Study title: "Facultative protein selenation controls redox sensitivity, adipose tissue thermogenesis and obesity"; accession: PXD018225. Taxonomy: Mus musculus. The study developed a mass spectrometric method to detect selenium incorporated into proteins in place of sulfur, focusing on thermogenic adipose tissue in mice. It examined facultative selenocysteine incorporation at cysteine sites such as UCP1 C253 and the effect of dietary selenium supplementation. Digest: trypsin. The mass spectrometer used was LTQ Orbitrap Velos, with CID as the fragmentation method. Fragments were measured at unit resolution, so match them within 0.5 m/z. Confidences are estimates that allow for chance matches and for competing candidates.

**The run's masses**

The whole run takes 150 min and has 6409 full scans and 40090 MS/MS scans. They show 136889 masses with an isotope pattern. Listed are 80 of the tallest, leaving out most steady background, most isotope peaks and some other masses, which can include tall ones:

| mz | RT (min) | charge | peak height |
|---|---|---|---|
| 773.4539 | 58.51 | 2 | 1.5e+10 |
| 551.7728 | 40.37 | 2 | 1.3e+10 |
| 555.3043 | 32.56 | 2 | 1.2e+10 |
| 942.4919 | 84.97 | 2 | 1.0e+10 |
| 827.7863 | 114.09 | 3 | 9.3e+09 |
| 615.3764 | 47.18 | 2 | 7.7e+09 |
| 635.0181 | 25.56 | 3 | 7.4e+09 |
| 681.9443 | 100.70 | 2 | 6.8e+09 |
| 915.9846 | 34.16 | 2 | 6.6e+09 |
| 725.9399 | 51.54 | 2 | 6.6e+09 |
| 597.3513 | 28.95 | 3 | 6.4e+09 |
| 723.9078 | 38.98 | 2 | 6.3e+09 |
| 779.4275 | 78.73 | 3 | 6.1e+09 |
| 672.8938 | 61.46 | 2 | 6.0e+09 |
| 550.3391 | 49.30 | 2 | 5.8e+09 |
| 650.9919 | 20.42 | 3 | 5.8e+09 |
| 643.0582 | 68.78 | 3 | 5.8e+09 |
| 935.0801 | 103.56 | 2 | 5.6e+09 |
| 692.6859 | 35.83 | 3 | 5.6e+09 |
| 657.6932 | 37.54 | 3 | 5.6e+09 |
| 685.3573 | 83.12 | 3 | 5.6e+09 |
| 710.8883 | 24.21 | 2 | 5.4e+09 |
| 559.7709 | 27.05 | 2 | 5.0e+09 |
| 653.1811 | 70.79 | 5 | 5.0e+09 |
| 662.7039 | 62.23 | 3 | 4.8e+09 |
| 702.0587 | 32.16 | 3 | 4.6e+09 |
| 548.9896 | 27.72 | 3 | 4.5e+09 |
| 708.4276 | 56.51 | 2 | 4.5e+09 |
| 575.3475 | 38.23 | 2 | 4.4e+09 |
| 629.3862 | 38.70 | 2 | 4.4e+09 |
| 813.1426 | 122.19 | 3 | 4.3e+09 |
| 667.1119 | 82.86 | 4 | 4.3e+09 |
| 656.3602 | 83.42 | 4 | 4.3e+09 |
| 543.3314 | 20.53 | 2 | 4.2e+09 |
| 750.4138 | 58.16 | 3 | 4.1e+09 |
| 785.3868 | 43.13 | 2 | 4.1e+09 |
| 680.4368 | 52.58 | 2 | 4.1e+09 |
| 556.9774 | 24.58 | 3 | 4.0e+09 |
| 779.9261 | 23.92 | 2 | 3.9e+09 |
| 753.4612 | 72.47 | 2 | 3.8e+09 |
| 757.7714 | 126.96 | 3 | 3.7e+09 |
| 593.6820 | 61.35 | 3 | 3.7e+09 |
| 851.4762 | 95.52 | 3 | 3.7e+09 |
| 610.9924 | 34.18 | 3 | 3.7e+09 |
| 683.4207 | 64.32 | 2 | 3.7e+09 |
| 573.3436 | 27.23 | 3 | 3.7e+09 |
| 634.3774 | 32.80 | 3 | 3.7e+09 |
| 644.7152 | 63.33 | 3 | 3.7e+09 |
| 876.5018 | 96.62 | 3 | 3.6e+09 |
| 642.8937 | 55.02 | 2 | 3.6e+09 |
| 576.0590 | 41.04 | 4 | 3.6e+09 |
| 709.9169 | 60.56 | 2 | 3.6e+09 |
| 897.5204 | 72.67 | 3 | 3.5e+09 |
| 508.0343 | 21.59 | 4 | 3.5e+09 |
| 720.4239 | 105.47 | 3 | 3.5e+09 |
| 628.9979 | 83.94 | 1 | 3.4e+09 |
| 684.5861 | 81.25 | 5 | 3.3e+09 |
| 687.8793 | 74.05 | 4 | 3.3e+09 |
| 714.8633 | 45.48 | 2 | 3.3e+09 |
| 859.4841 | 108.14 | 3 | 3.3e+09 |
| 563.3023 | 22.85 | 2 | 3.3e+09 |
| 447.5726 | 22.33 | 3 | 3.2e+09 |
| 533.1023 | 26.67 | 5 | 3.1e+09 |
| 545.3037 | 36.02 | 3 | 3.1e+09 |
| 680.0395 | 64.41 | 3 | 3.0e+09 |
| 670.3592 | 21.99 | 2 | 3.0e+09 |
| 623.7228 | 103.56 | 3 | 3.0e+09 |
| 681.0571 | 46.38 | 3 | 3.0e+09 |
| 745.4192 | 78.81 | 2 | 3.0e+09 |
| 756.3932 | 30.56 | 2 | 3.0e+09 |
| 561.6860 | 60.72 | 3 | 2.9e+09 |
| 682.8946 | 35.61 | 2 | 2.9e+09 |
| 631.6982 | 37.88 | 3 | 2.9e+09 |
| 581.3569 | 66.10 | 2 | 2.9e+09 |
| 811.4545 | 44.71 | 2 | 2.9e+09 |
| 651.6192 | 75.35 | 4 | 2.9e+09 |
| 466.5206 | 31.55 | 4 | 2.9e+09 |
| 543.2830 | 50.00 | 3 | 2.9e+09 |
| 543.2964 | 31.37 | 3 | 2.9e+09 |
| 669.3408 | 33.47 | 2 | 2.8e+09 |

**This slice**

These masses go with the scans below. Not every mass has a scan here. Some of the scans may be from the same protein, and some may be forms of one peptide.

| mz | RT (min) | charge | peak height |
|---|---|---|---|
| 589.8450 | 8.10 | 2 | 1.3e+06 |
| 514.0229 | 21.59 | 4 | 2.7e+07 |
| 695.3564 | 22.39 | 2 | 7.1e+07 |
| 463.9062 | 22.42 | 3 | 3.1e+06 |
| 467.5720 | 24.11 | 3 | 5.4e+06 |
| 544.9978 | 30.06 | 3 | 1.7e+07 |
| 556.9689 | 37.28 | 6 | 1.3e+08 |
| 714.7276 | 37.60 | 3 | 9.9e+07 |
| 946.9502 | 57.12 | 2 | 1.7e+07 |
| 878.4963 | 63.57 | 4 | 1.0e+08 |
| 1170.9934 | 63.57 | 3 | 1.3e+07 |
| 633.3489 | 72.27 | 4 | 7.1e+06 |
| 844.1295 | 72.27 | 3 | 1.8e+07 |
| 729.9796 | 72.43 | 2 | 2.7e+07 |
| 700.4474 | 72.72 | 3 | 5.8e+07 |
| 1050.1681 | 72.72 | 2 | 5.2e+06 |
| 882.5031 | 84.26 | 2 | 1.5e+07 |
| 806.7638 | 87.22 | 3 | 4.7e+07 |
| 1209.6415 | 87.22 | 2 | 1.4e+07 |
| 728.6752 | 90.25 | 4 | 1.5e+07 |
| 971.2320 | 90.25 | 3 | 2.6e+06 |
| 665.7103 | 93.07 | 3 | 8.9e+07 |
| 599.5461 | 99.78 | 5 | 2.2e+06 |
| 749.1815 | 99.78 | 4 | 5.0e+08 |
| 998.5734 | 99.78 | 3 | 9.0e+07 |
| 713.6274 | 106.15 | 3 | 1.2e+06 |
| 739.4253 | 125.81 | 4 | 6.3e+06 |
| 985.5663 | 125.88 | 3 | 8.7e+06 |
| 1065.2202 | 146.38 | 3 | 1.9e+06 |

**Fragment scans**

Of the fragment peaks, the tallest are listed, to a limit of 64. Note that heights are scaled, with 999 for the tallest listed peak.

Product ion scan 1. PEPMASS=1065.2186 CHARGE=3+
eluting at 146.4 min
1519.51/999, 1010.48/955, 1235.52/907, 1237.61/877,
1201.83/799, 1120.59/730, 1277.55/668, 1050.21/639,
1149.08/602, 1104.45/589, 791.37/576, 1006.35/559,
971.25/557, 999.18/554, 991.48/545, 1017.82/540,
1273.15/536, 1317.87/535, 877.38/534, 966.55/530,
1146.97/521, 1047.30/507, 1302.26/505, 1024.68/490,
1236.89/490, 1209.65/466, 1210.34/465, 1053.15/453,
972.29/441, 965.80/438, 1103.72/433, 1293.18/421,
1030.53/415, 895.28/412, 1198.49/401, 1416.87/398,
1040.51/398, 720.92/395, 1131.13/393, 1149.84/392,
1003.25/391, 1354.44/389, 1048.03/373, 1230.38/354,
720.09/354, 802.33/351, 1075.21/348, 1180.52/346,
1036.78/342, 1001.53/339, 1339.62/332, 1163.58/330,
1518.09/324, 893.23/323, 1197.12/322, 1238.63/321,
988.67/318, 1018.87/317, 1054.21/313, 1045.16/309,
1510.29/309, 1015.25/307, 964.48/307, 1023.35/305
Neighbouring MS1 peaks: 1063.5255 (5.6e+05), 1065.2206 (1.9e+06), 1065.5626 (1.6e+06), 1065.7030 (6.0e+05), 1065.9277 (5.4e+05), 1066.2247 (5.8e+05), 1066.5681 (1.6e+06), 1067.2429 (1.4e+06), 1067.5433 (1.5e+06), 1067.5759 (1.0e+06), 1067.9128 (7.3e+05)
Proposed sequence: (+229.16)-DFVEAPSQ(+0.98)MLENWVWEK(+229.16)EPLMR [20%]; alternatively (+229.16)-DFVEAPSQMLENWVWEK(+229.16)EPLMR with an M+1 precursor [20%]
Either deamidation, or the instrument picked a heavier isotope.
Peak assignments (best match): 791.37 [b5] | 1104.45 [b8] | 1235.52 [b9] | 1237.61 [y18(2+)] | 1302.26 [y19(2+)] | 1317.87 [y8] | 1339.62 [b18(2+)] | 1416.87 [y9] | 1510.29 [b21(2+)]

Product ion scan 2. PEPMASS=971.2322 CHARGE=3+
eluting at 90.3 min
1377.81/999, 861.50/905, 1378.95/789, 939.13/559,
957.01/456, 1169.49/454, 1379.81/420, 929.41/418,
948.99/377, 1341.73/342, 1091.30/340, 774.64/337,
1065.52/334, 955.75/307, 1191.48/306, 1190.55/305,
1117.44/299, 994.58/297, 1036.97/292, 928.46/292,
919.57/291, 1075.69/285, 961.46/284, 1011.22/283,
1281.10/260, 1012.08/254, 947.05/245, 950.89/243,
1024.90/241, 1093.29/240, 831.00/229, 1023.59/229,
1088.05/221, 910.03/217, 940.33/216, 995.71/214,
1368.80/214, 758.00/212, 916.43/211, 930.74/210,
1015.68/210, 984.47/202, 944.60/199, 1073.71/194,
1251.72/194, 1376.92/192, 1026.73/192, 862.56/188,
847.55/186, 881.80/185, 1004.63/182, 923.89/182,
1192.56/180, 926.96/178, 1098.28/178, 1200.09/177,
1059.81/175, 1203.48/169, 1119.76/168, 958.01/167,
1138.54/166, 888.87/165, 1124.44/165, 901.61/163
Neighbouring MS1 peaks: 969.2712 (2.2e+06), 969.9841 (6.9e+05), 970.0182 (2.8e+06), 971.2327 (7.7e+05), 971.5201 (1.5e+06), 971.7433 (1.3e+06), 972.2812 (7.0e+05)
Proposed sequence: (+229.16)-SVVNMEWDK(+229.16)IWAFNK(+229.16)K(+229.16) [99%]
Peak assignments: 774.64 [b9(2+)] | 831.00 [b10(2+)] | 847.55 [y3] | 861.50 [y8(2+)] | 923.89 [b11(2+)] | 994.58 [y4] | 995.71 [y4 isotope] | 1065.52 [y5] | 1190.55 [b8] | 1251.72 [y6]

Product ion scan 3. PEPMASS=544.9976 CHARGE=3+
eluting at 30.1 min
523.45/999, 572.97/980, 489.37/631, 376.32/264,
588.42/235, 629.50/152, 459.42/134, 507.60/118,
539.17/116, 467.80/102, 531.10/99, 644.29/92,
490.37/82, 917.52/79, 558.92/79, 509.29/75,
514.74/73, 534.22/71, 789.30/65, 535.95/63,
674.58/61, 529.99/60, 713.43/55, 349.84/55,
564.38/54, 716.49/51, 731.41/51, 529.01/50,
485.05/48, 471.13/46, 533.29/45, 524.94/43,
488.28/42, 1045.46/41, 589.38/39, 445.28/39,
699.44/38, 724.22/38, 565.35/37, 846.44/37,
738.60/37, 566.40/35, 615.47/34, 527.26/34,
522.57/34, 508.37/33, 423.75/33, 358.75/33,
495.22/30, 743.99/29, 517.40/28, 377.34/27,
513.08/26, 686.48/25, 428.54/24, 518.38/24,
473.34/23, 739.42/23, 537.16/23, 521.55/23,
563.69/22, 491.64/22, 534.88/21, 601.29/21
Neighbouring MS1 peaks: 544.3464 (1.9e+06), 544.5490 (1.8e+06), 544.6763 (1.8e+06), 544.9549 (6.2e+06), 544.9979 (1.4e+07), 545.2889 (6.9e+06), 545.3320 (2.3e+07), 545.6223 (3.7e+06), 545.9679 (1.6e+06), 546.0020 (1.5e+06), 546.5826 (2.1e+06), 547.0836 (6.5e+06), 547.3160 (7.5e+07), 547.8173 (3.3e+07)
Proposed sequence: M(+15.99)LC(+125.05)VAGAK(+229.16)LK(+229.16) [85%]; alternatively (+229.16)-VERSTDQVIK(+229.16) [5%]
More than one sequence is compatible with the scan.
Peak assignments (best match): 376.32 [y1] | 377.34 [y1 isotope] | 459.42 [y4(2+)] | 489.37 [y2] | 490.37 [y2 isotope] | 523.45 [y6(2+)] | 539.17 [parent-H2O(3+)] | 572.97 [y7(2+) or b8(2+)] | 588.42 [b4] | 589.38 [b4 isotope] | 629.50 [b9(2+)] | 716.49 [b6]

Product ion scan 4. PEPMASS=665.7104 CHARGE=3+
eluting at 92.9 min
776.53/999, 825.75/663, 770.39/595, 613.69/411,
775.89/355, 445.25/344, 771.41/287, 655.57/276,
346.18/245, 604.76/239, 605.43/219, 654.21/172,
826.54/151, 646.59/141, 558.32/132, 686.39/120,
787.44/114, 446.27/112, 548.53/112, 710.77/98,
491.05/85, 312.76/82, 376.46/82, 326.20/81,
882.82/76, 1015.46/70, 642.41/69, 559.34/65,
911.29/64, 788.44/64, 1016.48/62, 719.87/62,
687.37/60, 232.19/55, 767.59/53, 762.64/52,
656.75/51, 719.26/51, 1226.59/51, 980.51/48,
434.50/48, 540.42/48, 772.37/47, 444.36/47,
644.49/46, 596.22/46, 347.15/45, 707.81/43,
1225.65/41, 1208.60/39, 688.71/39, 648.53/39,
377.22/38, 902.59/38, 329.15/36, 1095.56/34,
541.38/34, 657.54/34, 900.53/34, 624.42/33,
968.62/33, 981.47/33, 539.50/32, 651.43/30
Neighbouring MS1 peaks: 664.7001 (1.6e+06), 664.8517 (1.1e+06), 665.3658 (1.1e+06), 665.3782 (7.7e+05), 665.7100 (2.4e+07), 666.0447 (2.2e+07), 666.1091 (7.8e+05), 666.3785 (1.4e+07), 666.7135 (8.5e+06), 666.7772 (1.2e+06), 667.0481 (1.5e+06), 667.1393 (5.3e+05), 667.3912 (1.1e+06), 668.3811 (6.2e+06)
Proposed sequence: (+229.16)-VDPTQPIDLTQLVNGR [99%]
Peak assignments: 232.19 [y2] | 346.18 [y3] | 444.36 [b2] | 445.25 [y4] | 446.27 [y4 isotope] | 491.05 [b7(2+)] | 548.53 [b8(2+)] | 558.32 [y5] | 559.34 [y5 isotope] | 613.69 [y11(2+)] | 624.42 [b4-H2O] | 642.41 [b4] | 646.59 [b10-H2O(2+)] | 655.57 [b10(2+)] | 686.39 [y6] | 687.37 [y6 isotope] | 770.39 [b5] | 771.41 [b5 isotope] | 775.89 [b12(2+)] | 776.53 [y14(2+)] | 787.44 [y7] | 788.44 [y7 isotope] | 825.75 [b13(2+)] | 900.53 [y8] | 980.51 [b7] | 981.47 [b7 isotope] | 1015.46 [y9] | 1095.56 [b8] | 1208.60 [b9] | 1225.65 [y11]

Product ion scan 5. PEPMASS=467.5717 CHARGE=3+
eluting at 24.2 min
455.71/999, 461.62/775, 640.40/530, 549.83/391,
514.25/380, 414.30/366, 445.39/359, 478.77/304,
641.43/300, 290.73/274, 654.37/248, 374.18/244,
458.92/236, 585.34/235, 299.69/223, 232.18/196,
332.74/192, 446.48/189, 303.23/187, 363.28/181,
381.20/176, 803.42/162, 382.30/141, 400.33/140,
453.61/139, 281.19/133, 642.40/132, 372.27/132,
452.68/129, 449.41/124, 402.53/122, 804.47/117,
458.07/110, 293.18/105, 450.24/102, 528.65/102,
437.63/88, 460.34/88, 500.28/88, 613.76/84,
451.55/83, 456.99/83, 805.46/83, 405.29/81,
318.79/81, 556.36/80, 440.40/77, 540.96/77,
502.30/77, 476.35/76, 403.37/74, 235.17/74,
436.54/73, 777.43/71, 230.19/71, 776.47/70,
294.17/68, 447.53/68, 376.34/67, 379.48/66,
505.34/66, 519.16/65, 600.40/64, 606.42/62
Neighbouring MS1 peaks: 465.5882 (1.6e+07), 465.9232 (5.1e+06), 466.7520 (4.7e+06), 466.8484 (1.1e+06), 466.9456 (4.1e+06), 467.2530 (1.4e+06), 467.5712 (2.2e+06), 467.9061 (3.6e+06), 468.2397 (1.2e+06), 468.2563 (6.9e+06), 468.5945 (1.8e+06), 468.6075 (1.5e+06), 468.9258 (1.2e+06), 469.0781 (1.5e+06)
Proposed sequence: (+229.16)-LGC(+125.05)FDHAQR [85%]
Peak assignments: 303.23 [y2] | 372.27 [a2] | 374.18 [y3] | 400.33 [b2] | 461.62 [parent-H2O(3+)] | 505.34 [b6-H2O(2+)] | 514.25 [b6(2+)] | 540.96 [b7-H2O(2+)] | 549.83 [b7(2+)] | 600.40 [a3] | 613.76 [b8(2+)]

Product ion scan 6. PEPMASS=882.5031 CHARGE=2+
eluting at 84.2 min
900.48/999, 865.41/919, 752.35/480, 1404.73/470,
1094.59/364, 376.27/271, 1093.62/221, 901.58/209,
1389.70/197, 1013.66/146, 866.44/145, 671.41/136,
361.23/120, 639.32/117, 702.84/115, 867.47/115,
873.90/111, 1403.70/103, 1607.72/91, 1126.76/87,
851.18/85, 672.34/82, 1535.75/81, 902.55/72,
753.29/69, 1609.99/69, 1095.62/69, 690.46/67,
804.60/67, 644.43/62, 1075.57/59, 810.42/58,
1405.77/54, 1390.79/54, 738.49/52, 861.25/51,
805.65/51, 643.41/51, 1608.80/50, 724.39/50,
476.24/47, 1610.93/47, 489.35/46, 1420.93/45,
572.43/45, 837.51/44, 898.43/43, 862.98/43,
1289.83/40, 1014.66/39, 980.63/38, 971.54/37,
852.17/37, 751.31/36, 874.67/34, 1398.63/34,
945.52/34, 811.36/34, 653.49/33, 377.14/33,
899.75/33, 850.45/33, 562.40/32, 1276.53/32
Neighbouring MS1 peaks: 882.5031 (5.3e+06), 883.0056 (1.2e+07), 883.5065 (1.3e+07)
Proposed sequence: (+229.16)-MPGGVPWSAYLK(+229.16) [80%]
Peak assignments: 361.23 [b1] | 376.27 [y1] | 377.14 [y1 isotope] | 489.35 [y2] | 572.43 [b4] | 643.41 [a5] | 653.49 [b5-H2O] | 671.41 [b5] | 702.84 [y11(2+)] | 810.42 [y5] | 811.36 [y5 isotope] | 1075.57 [y7-H2O] | 1093.62 [y7] | 1094.59 [b9-H2O] | 1095.62 [b9-H2O isotope] | 1403.70 [y11]

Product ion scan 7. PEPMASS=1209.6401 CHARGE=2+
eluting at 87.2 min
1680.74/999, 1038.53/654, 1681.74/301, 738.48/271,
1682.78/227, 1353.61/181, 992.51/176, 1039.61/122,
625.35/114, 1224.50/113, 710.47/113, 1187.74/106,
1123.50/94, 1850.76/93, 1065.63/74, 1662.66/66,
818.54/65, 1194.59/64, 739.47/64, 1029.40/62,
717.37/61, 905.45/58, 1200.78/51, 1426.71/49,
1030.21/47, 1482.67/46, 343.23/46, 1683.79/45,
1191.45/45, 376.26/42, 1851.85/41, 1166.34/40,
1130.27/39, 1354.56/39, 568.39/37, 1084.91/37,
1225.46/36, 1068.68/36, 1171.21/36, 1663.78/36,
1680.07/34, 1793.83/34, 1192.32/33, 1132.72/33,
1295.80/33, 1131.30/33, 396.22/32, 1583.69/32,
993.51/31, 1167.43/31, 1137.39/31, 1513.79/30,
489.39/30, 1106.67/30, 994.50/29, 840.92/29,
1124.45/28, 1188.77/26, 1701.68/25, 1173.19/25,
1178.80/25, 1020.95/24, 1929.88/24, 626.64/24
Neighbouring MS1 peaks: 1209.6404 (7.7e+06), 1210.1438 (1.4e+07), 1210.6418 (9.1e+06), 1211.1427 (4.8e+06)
Proposed sequence: (+229.16)-LPQGLPTEETMSSTC(+125.05)LK(+229.16) [99%]
Peak assignments: 343.23 [b1] | 376.26 [y1] | 489.39 [y2] | 568.39 [b3] | 625.35 [b4] | 710.47 [a5] | 717.37 [y3] | 738.48 [b5] | 739.47 [b5 isotope] | 840.92 [y12(2+)] | 905.45 [y5] | 992.51 [y6] | 993.51 [y6 isotope] | 1038.53 [y16(2+)] | 1065.63 [b8] | 1123.50 [y7] | 1124.45 [y7 isotope] | 1194.59 [b9] | 1200.78 [parent-H2O(2+)] | 1224.50 [y8] | 1225.46 [y8 isotope] | 1295.80 [b10] | 1353.61 [y9] | 1354.56 [y9 isotope] | 1426.71 [b11] | 1482.67 [y10] | 1513.79 [b12] | 1662.66 [y12-H2O] | 1680.74 [y12] | 1681.74 [y12 isotope] | 1701.68 [b14] | 1793.83 [y13] | 1850.76 [y14] | 1851.85 [y14 isotope] | 1929.88 [b15]

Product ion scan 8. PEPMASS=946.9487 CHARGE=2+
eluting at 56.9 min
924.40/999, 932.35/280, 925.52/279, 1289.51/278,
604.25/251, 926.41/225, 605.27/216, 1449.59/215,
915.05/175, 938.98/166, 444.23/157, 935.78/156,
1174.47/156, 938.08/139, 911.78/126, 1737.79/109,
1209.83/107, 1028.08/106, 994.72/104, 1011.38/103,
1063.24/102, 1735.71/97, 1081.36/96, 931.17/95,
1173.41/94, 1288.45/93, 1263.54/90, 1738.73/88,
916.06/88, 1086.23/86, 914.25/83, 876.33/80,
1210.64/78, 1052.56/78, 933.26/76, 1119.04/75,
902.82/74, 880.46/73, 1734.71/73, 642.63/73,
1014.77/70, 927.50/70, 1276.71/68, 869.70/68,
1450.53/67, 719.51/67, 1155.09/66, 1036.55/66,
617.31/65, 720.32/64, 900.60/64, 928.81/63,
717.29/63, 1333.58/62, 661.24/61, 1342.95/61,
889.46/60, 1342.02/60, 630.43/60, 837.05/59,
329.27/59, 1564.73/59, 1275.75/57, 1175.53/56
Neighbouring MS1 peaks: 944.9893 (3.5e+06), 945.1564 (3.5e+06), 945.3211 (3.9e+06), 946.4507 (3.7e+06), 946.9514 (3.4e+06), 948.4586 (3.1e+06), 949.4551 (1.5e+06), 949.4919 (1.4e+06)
Proposed sequence: (+229.16)-VDGESLC(+125.05)DDC(+125.05)K(+229.16) with an M+1 precursor [75%]
Peak assignments: 329.27 [b1] | 444.23 [b2] | 604.25 [y2] | 630.43 [b4] | 717.29 [b5] | 719.51 [y3] | 1173.41 [b8] | 1288.45 [b9]

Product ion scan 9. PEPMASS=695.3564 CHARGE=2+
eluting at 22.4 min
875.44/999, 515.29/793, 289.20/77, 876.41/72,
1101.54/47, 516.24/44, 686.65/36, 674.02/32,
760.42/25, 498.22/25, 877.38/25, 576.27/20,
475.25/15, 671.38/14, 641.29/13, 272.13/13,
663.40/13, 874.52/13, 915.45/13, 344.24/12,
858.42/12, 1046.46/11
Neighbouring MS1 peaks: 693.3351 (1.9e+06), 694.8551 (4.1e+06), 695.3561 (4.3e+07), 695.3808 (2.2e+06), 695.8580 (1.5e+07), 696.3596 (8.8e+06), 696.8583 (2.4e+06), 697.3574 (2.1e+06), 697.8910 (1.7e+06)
Proposed sequence: (+229.16)-NMTLADPENR [99%]
Peak assignments: 272.13 [y2-NH3] | 289.20 [y2] | 344.24 [b1] | 475.25 [b2] | 498.22 [y4-NH3] | 515.29 [y4] | 516.24 [y4 isotope] | 576.27 [b3] | 671.38 [b4-H2O] | 760.42 [b5] | 858.42 [b6-NH3] | 875.44 [b6] | 876.41 [b6 isotope] | 1101.54 [b8]

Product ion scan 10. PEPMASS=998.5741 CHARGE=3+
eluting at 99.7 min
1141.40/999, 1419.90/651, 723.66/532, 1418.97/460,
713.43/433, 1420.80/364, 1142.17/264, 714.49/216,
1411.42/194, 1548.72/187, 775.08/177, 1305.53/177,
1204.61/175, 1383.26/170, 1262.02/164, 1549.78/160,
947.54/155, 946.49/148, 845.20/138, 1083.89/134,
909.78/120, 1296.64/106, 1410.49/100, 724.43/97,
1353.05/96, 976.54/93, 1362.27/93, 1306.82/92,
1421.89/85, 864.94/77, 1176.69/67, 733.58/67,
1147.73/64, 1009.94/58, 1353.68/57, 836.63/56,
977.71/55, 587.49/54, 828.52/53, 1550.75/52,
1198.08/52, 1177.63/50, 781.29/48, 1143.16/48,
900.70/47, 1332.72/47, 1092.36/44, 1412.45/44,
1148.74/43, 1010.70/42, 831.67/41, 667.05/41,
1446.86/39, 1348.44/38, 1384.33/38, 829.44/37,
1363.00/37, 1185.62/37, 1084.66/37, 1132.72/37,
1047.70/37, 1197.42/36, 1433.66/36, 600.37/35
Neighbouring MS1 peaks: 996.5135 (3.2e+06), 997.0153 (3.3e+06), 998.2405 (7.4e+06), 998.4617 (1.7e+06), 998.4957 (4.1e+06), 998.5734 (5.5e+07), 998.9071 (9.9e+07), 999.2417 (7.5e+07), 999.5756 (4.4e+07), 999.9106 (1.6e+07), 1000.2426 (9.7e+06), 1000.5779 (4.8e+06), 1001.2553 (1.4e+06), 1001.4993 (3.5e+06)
Proposed sequence: (+229.16)-K(+229.16)LFEAEEQDLFK(+229.16)DIQSLPR [99%]
Peak assignments: 587.49 [b1] | 600.37 [y5] | 667.05 [y9(2+)] | 713.43 [y6] | 714.49 [y6 isotope] | 723.66 [y10(2+)] | 775.08 [b9(2+)] | 828.52 [y7] | 831.67 [b10(2+)] | 845.20 [y12(2+)] | 909.78 [y13(2+)] | 976.54 [b4] | 977.71 [b4 isotope] | 1047.70 [b5] | 1083.89 [b12(2+)] | 1141.40 [b13(2+)] | 1147.73 [y17(2+)] | 1176.69 [b6] | 1177.63 [b6 isotope] | 1185.62 [y8] | 1204.61 [y18(2+)] | 1262.02 [b15(2+)] | 1296.64 [b16-NH3(2+) or b16-H2O(2+)] | 1305.53 [b7 or b16(2+)] | 1332.72 [y9] | 1353.05 [b17-H2O(2+) or b17-NH3(2+)] | 1410.49 [b18(2+)] | 1433.66 [b8] | 1548.72 [b9] | 1549.78 [b9 isotope]

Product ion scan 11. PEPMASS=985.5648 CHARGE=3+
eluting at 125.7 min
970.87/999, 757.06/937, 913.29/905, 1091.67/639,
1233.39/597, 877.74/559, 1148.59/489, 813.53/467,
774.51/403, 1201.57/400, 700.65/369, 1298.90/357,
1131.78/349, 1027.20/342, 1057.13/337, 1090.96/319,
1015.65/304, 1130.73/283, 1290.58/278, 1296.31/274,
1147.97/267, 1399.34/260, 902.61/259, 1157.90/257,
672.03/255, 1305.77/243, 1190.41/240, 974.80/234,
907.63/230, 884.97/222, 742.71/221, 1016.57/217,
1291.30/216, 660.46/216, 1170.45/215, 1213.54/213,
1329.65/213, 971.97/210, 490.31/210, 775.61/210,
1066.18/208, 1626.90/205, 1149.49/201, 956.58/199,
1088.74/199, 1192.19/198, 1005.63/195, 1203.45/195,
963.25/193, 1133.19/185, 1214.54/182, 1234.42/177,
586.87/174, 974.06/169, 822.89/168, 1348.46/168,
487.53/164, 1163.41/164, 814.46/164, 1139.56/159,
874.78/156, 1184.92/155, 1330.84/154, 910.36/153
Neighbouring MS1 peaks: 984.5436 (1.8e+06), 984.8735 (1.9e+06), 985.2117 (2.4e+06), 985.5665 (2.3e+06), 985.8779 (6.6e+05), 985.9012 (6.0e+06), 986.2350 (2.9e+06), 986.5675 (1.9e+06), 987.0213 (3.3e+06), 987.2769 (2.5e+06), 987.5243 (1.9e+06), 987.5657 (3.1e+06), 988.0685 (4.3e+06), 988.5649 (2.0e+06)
Proposed sequence: (+229.16)-RASELAVSEVAGLLQADLQNGLNK(+229.16) [99%]
Peak assignments: 490.31 [y2] | 586.87 [b9(2+)] | 660.46 [y4] | 672.03 [b11(2+)] | 700.65 [b12(2+)] | 757.06 [b13(2+)] | 774.51 [y5] | 775.61 [y5 isotope] | 813.53 [b14(2+)] | 877.74 [b15(2+)] | 902.61 [y6] | 913.29 [b16(2+)] | 956.58 [b7 or y16(2+)] | 970.87 [b17(2+)] | 1015.65 [y7] | 1016.57 [y7 isotope] | 1027.20 [b18(2+)] | 1090.96 [b19(2+)] | 1130.73 [y8] | 1148.59 [b20(2+)] | 1201.57 [y9] | 1233.39 [b22(2+)] | 1290.58 [b23(2+)] | 1329.65 [y10] | 1330.84 [y10 isotope]

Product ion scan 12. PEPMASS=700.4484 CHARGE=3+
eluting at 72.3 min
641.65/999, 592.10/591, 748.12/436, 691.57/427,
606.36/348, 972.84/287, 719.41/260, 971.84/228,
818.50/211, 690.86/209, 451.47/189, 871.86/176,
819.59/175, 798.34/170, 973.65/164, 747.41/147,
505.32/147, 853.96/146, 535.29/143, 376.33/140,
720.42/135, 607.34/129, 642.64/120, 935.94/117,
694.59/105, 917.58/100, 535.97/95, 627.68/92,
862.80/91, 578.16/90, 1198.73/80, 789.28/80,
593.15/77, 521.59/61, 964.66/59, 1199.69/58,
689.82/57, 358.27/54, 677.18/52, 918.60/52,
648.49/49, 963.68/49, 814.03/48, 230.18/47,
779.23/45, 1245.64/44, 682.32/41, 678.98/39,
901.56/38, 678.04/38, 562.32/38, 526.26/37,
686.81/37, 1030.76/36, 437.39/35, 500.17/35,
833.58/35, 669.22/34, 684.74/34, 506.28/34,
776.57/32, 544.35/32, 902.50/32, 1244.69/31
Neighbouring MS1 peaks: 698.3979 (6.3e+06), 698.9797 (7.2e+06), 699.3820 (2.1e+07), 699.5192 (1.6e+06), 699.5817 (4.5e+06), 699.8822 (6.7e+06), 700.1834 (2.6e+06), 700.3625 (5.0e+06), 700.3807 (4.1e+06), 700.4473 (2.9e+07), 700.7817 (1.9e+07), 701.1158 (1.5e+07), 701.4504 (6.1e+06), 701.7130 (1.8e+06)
Proposed sequence: (+229.16)-QWK(+229.16)PALVVLTEK(+229.16) [99%]
Peak assignments: 376.33 [y1] | 451.47 [b3(2+)] | 505.32 [y2] | 506.28 [y2 isotope] | 526.26 [b2-H2O] | 535.29 [b5(2+)] | 544.35 [b2] | 592.10 [b6(2+)] | 606.36 [y3] | 607.34 [y3 isotope] | 641.65 [b7(2+)] | 690.86 [b8(2+)] | 694.59 [parent-H2O(3+)] | 719.41 [y4] | 720.42 [y4 isotope] | 747.41 [b9(2+)] | 798.34 [b10(2+)] | 818.50 [y5] | 853.96 [b11-NH3(2+) or b11-H2O(2+)] | 862.80 [b11(2+) or y11-H2O(2+)] | 871.86 [y11(2+)] | 901.56 [b3] | 917.58 [y6] | 918.60 [y6 isotope] | 1030.76 [y7] | 1198.73 [y9] | 1199.69 [y9 isotope]

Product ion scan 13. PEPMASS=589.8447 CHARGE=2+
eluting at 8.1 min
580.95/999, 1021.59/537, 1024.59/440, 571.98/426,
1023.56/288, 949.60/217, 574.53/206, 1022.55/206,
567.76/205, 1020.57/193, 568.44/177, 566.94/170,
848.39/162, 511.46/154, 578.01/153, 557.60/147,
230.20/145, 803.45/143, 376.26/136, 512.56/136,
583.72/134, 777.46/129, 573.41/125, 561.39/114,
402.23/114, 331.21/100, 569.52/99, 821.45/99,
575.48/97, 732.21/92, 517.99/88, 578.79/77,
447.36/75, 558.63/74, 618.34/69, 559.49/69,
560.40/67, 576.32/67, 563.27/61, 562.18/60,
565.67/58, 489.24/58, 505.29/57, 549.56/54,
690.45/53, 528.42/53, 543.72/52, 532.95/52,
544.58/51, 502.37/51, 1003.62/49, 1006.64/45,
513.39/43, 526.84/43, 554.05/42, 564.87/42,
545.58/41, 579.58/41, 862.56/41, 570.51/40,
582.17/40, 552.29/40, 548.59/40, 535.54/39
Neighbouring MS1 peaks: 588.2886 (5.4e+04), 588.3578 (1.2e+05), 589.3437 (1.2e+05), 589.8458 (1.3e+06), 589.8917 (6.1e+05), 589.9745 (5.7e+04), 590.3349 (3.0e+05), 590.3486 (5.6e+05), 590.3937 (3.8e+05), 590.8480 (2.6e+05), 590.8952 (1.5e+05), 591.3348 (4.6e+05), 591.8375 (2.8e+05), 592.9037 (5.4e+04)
Proposed sequence: (+229.16)-TASENAK(+229.16) [99%]
Peak assignments: 331.21 [b1] | 376.26 [y1] | 402.23 [b2] | 447.36 [y2] | 489.24 [b3] | 561.39 [y3] | 580.95 [parent-H2O(2+)] | 618.34 [b4] | 690.45 [y4] | 777.46 [y5] | 803.45 [b6] | 848.39 [y6]

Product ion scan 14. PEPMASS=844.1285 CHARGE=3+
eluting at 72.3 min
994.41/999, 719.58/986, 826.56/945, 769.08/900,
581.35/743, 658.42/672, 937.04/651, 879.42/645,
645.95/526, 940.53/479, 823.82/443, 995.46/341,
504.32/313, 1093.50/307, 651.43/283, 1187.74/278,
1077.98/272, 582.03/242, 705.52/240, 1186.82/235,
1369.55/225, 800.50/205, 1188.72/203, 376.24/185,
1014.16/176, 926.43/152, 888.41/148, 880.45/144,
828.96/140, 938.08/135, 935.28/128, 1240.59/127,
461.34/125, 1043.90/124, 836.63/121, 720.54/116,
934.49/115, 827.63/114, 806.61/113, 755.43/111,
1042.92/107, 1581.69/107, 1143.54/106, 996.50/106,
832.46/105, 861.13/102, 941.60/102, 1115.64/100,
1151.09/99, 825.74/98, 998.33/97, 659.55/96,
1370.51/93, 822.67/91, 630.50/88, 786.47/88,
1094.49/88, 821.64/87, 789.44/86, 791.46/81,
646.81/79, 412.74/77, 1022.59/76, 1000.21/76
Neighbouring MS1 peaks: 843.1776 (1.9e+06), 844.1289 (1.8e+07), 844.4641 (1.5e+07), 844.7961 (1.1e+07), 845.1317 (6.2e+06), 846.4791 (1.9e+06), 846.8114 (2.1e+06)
Proposed sequence: (+229.16)-AK(+229.16)PPPPDEFVDC(+125.05)FQK(+229.16) [99%]
Peak assignments: 376.24 [y1] | 504.32 [y2] | 581.35 [b7(2+)] | 630.50 [a2] | 645.95 [b8(2+)] | 651.43 [y3] | 658.42 [b2] | 659.55 [b2 isotope] | 719.58 [b9(2+)] | 755.43 [b3] | 769.08 [b10(2+)] | 791.46 [y10(2+)] | 826.56 [b11(2+)] | 879.42 [y4] | 880.45 [y4 isotope] | 888.41 [y12(2+)] | 937.04 [y13(2+)] | 940.53 [b12(2+)] | 994.41 [y5] | 995.46 [y5 isotope] | 1014.16 [b13(2+)] | 1077.98 [b14(2+)] | 1093.50 [y6] | 1094.49 [y6 isotope] | 1115.64 [y14(2+)] | 1240.59 [y7] | 1369.55 [y8] | 1370.51 [y8 isotope] | 1581.69 [y10]

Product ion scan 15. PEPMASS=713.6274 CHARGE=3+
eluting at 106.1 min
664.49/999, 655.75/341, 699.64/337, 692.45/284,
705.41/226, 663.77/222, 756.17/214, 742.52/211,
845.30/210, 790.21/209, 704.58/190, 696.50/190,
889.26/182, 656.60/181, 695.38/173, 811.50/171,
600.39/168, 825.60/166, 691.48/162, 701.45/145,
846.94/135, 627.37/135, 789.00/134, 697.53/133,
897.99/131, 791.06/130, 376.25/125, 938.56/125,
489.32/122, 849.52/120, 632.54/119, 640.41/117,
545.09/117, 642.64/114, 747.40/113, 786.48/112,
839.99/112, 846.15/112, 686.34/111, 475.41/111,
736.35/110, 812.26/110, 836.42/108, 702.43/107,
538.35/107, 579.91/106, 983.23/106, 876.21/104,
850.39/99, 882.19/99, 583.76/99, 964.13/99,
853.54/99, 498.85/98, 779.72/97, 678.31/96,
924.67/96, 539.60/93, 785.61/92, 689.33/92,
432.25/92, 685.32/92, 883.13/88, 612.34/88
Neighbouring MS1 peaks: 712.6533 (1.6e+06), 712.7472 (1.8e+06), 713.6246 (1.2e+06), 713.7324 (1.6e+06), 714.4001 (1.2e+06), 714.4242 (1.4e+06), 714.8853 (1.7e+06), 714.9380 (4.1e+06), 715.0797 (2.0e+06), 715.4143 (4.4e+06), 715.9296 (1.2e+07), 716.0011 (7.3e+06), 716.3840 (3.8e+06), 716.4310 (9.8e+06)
Proposed sequence: no peptide assigned

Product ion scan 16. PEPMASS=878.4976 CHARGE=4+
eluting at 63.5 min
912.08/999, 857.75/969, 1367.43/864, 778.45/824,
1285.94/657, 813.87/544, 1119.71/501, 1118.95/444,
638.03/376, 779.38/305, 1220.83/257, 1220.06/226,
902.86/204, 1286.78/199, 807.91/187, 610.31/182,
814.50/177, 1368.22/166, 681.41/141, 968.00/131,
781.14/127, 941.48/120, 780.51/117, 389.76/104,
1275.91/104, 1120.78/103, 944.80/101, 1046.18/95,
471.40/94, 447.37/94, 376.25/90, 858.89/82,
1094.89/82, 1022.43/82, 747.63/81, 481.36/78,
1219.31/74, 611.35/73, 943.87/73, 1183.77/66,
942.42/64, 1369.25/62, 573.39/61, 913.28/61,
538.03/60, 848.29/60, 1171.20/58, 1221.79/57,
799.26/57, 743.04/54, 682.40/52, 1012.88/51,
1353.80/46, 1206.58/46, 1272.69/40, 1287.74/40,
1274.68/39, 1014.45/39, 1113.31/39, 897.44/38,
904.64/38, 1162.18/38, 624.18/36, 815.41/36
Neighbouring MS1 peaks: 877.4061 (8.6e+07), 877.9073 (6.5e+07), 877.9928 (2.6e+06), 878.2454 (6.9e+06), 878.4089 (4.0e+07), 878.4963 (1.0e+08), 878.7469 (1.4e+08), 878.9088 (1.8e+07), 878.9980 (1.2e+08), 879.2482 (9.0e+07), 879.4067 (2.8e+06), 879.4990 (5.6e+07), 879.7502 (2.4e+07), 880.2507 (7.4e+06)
Proposed sequence: (+229.16)-SGK(+229.16)TELAEPIAIRPTSETVMYPAYAK(+229.16) [99%]
Peak assignments: 376.25 [y1] | 389.76 [y5(2+)] | 447.37 [y2] | 471.40 [y6(2+)] | 481.36 [b5(2+)] | 538.03 [b6(2+)] | 573.39 [b7(2+)] | 610.31 [y3] | 611.35 [y3 isotope] | 638.03 [b8(2+)] | 681.41 [y4] | 682.40 [y4 isotope] | 743.04 [b10(2+)] | 778.45 [y5] | 779.38 [y5 isotope] | 781.14 [b18(3+)] | 813.87 [b19(3+)] | 814.50 [b4-H2O] | 857.75 [b20(3+)] | 912.08 [b21(3+)] | 941.48 [y6] | 942.42 [y6 isotope] | 968.00 [b23(3+)] | 1022.43 [b24(3+)] | 1046.18 [b25(3+)] | 1118.95 [y18(2+)] | 1183.77 [y19(2+)] | 1219.31 [y20(2+)] | 1220.06 [b19(2+)] | 1272.69 [y9] | 1274.68 [b8] | 1275.91 [y21(2+)] | 1285.94 [b20(2+)] | 1353.80 [b9-H2O] | 1367.43 [b21(2+)]

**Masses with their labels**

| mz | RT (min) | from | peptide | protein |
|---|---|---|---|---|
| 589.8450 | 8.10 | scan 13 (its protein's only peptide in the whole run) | (+229.16)-TASENAK(+229.16) | Ikbip (rests on one peptide) |
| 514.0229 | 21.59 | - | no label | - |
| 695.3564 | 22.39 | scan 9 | (+229.16)-NMTLADPENR | Sntb1 |
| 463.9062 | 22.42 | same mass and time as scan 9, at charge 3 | (+229.16)-NMTLADPENR | Sntb1 |
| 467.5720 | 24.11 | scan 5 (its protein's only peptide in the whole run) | (+229.16)-LGC(+125.05)FDHAQR | Ube2o (rests on one peptide) |
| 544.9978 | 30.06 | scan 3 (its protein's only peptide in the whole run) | M(+15.99)LC(+125.05)VAGAK(+229.16)LK(+229.16) | Cux1 (rests on one peptide) |
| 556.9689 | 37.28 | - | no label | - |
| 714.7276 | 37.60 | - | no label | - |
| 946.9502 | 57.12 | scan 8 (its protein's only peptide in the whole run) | (+229.16)-VDGESLC(+125.05)DDC(+125.05)K(+229.16) with an M+1 precursor (uncertain) | Sun1, if the peptide is right (rests on one peptide) |
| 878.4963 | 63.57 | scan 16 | (+229.16)-SGK(+229.16)TELAEPIAIRPTSETVMYPAYAK(+229.16) | Eprs1 |
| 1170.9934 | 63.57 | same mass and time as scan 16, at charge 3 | (+229.16)-SGK(+229.16)TELAEPIAIRPTSETVMYPAYAK(+229.16) | Eprs1 |
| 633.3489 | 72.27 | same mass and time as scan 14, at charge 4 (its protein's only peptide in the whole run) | (+229.16)-AK(+229.16)PPPPDEFVDC(+125.05)FQK(+229.16) | Eps8 (rests on one peptide) |
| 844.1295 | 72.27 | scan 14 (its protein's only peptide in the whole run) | (+229.16)-AK(+229.16)PPPPDEFVDC(+125.05)FQK(+229.16) | Eps8 (rests on one peptide) |
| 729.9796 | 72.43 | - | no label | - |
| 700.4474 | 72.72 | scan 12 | (+229.16)-QWK(+229.16)PALVVLTEK(+229.16) | Sntb1 |
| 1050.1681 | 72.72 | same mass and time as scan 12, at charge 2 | (+229.16)-QWK(+229.16)PALVVLTEK(+229.16) | Sntb1 |
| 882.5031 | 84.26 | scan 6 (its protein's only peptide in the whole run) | (+229.16)-MPGGVPWSAYLK(+229.16) (uncertain) | Uqcc6, if the peptide is right (rests on one peptide) |
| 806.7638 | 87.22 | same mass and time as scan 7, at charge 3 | (+229.16)-LPQGLPTEETMSSTC(+125.05)LK(+229.16) | Mrpl30 |
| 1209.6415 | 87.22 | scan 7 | (+229.16)-LPQGLPTEETMSSTC(+125.05)LK(+229.16) | Mrpl30 |
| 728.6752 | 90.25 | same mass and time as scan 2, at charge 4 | (+229.16)-SVVNMEWDK(+229.16)IWAFNK(+229.16)K(+229.16) | Eprs1 |
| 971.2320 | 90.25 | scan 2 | (+229.16)-SVVNMEWDK(+229.16)IWAFNK(+229.16)K(+229.16) | Eprs1 |
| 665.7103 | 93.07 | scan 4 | (+229.16)-VDPTQPIDLTQLVNGR | Mrpl15 |
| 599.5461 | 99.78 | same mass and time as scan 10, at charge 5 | (+229.16)-K(+229.16)LFEAEEQDLFK(+229.16)DIQSLPR | Ehd1 |
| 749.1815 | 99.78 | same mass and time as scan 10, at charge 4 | (+229.16)-K(+229.16)LFEAEEQDLFK(+229.16)DIQSLPR | Ehd1 |
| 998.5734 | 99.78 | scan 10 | (+229.16)-K(+229.16)LFEAEEQDLFK(+229.16)DIQSLPR | Ehd1 |
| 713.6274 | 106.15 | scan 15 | no label | - |
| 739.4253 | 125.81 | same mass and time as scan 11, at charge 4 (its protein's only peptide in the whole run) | (+229.16)-RASELAVSEVAGLLQADLQNGLNK(+229.16) | Atp2c1 (rests on one peptide) |
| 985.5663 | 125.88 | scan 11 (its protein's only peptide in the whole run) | (+229.16)-RASELAVSEVAGLLQADLQNGLNK(+229.16) | Atp2c1 (rests on one peptide) |
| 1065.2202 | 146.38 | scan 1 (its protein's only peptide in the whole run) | (+229.16)-DFVEAPSQ(+0.98)MLENWVWEK(+229.16)EPLMR (only a guess) | Thop1, if the peptide is right (rests on one peptide) |

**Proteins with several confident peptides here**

- Scans 2 and 16: 2 peptides of Bifunctional glutamate/proline--tRNA ligase (Eprs1, Q8CGC7). These scans cover residues 483-498 and 1107-1132 of its 1512 residues.
- Scans 9 and 12: 2 peptides of Beta-1-syntrophin (Sntb1, Q99L88). These scans cover residues 253-262 and 339-350 of its 537 residues.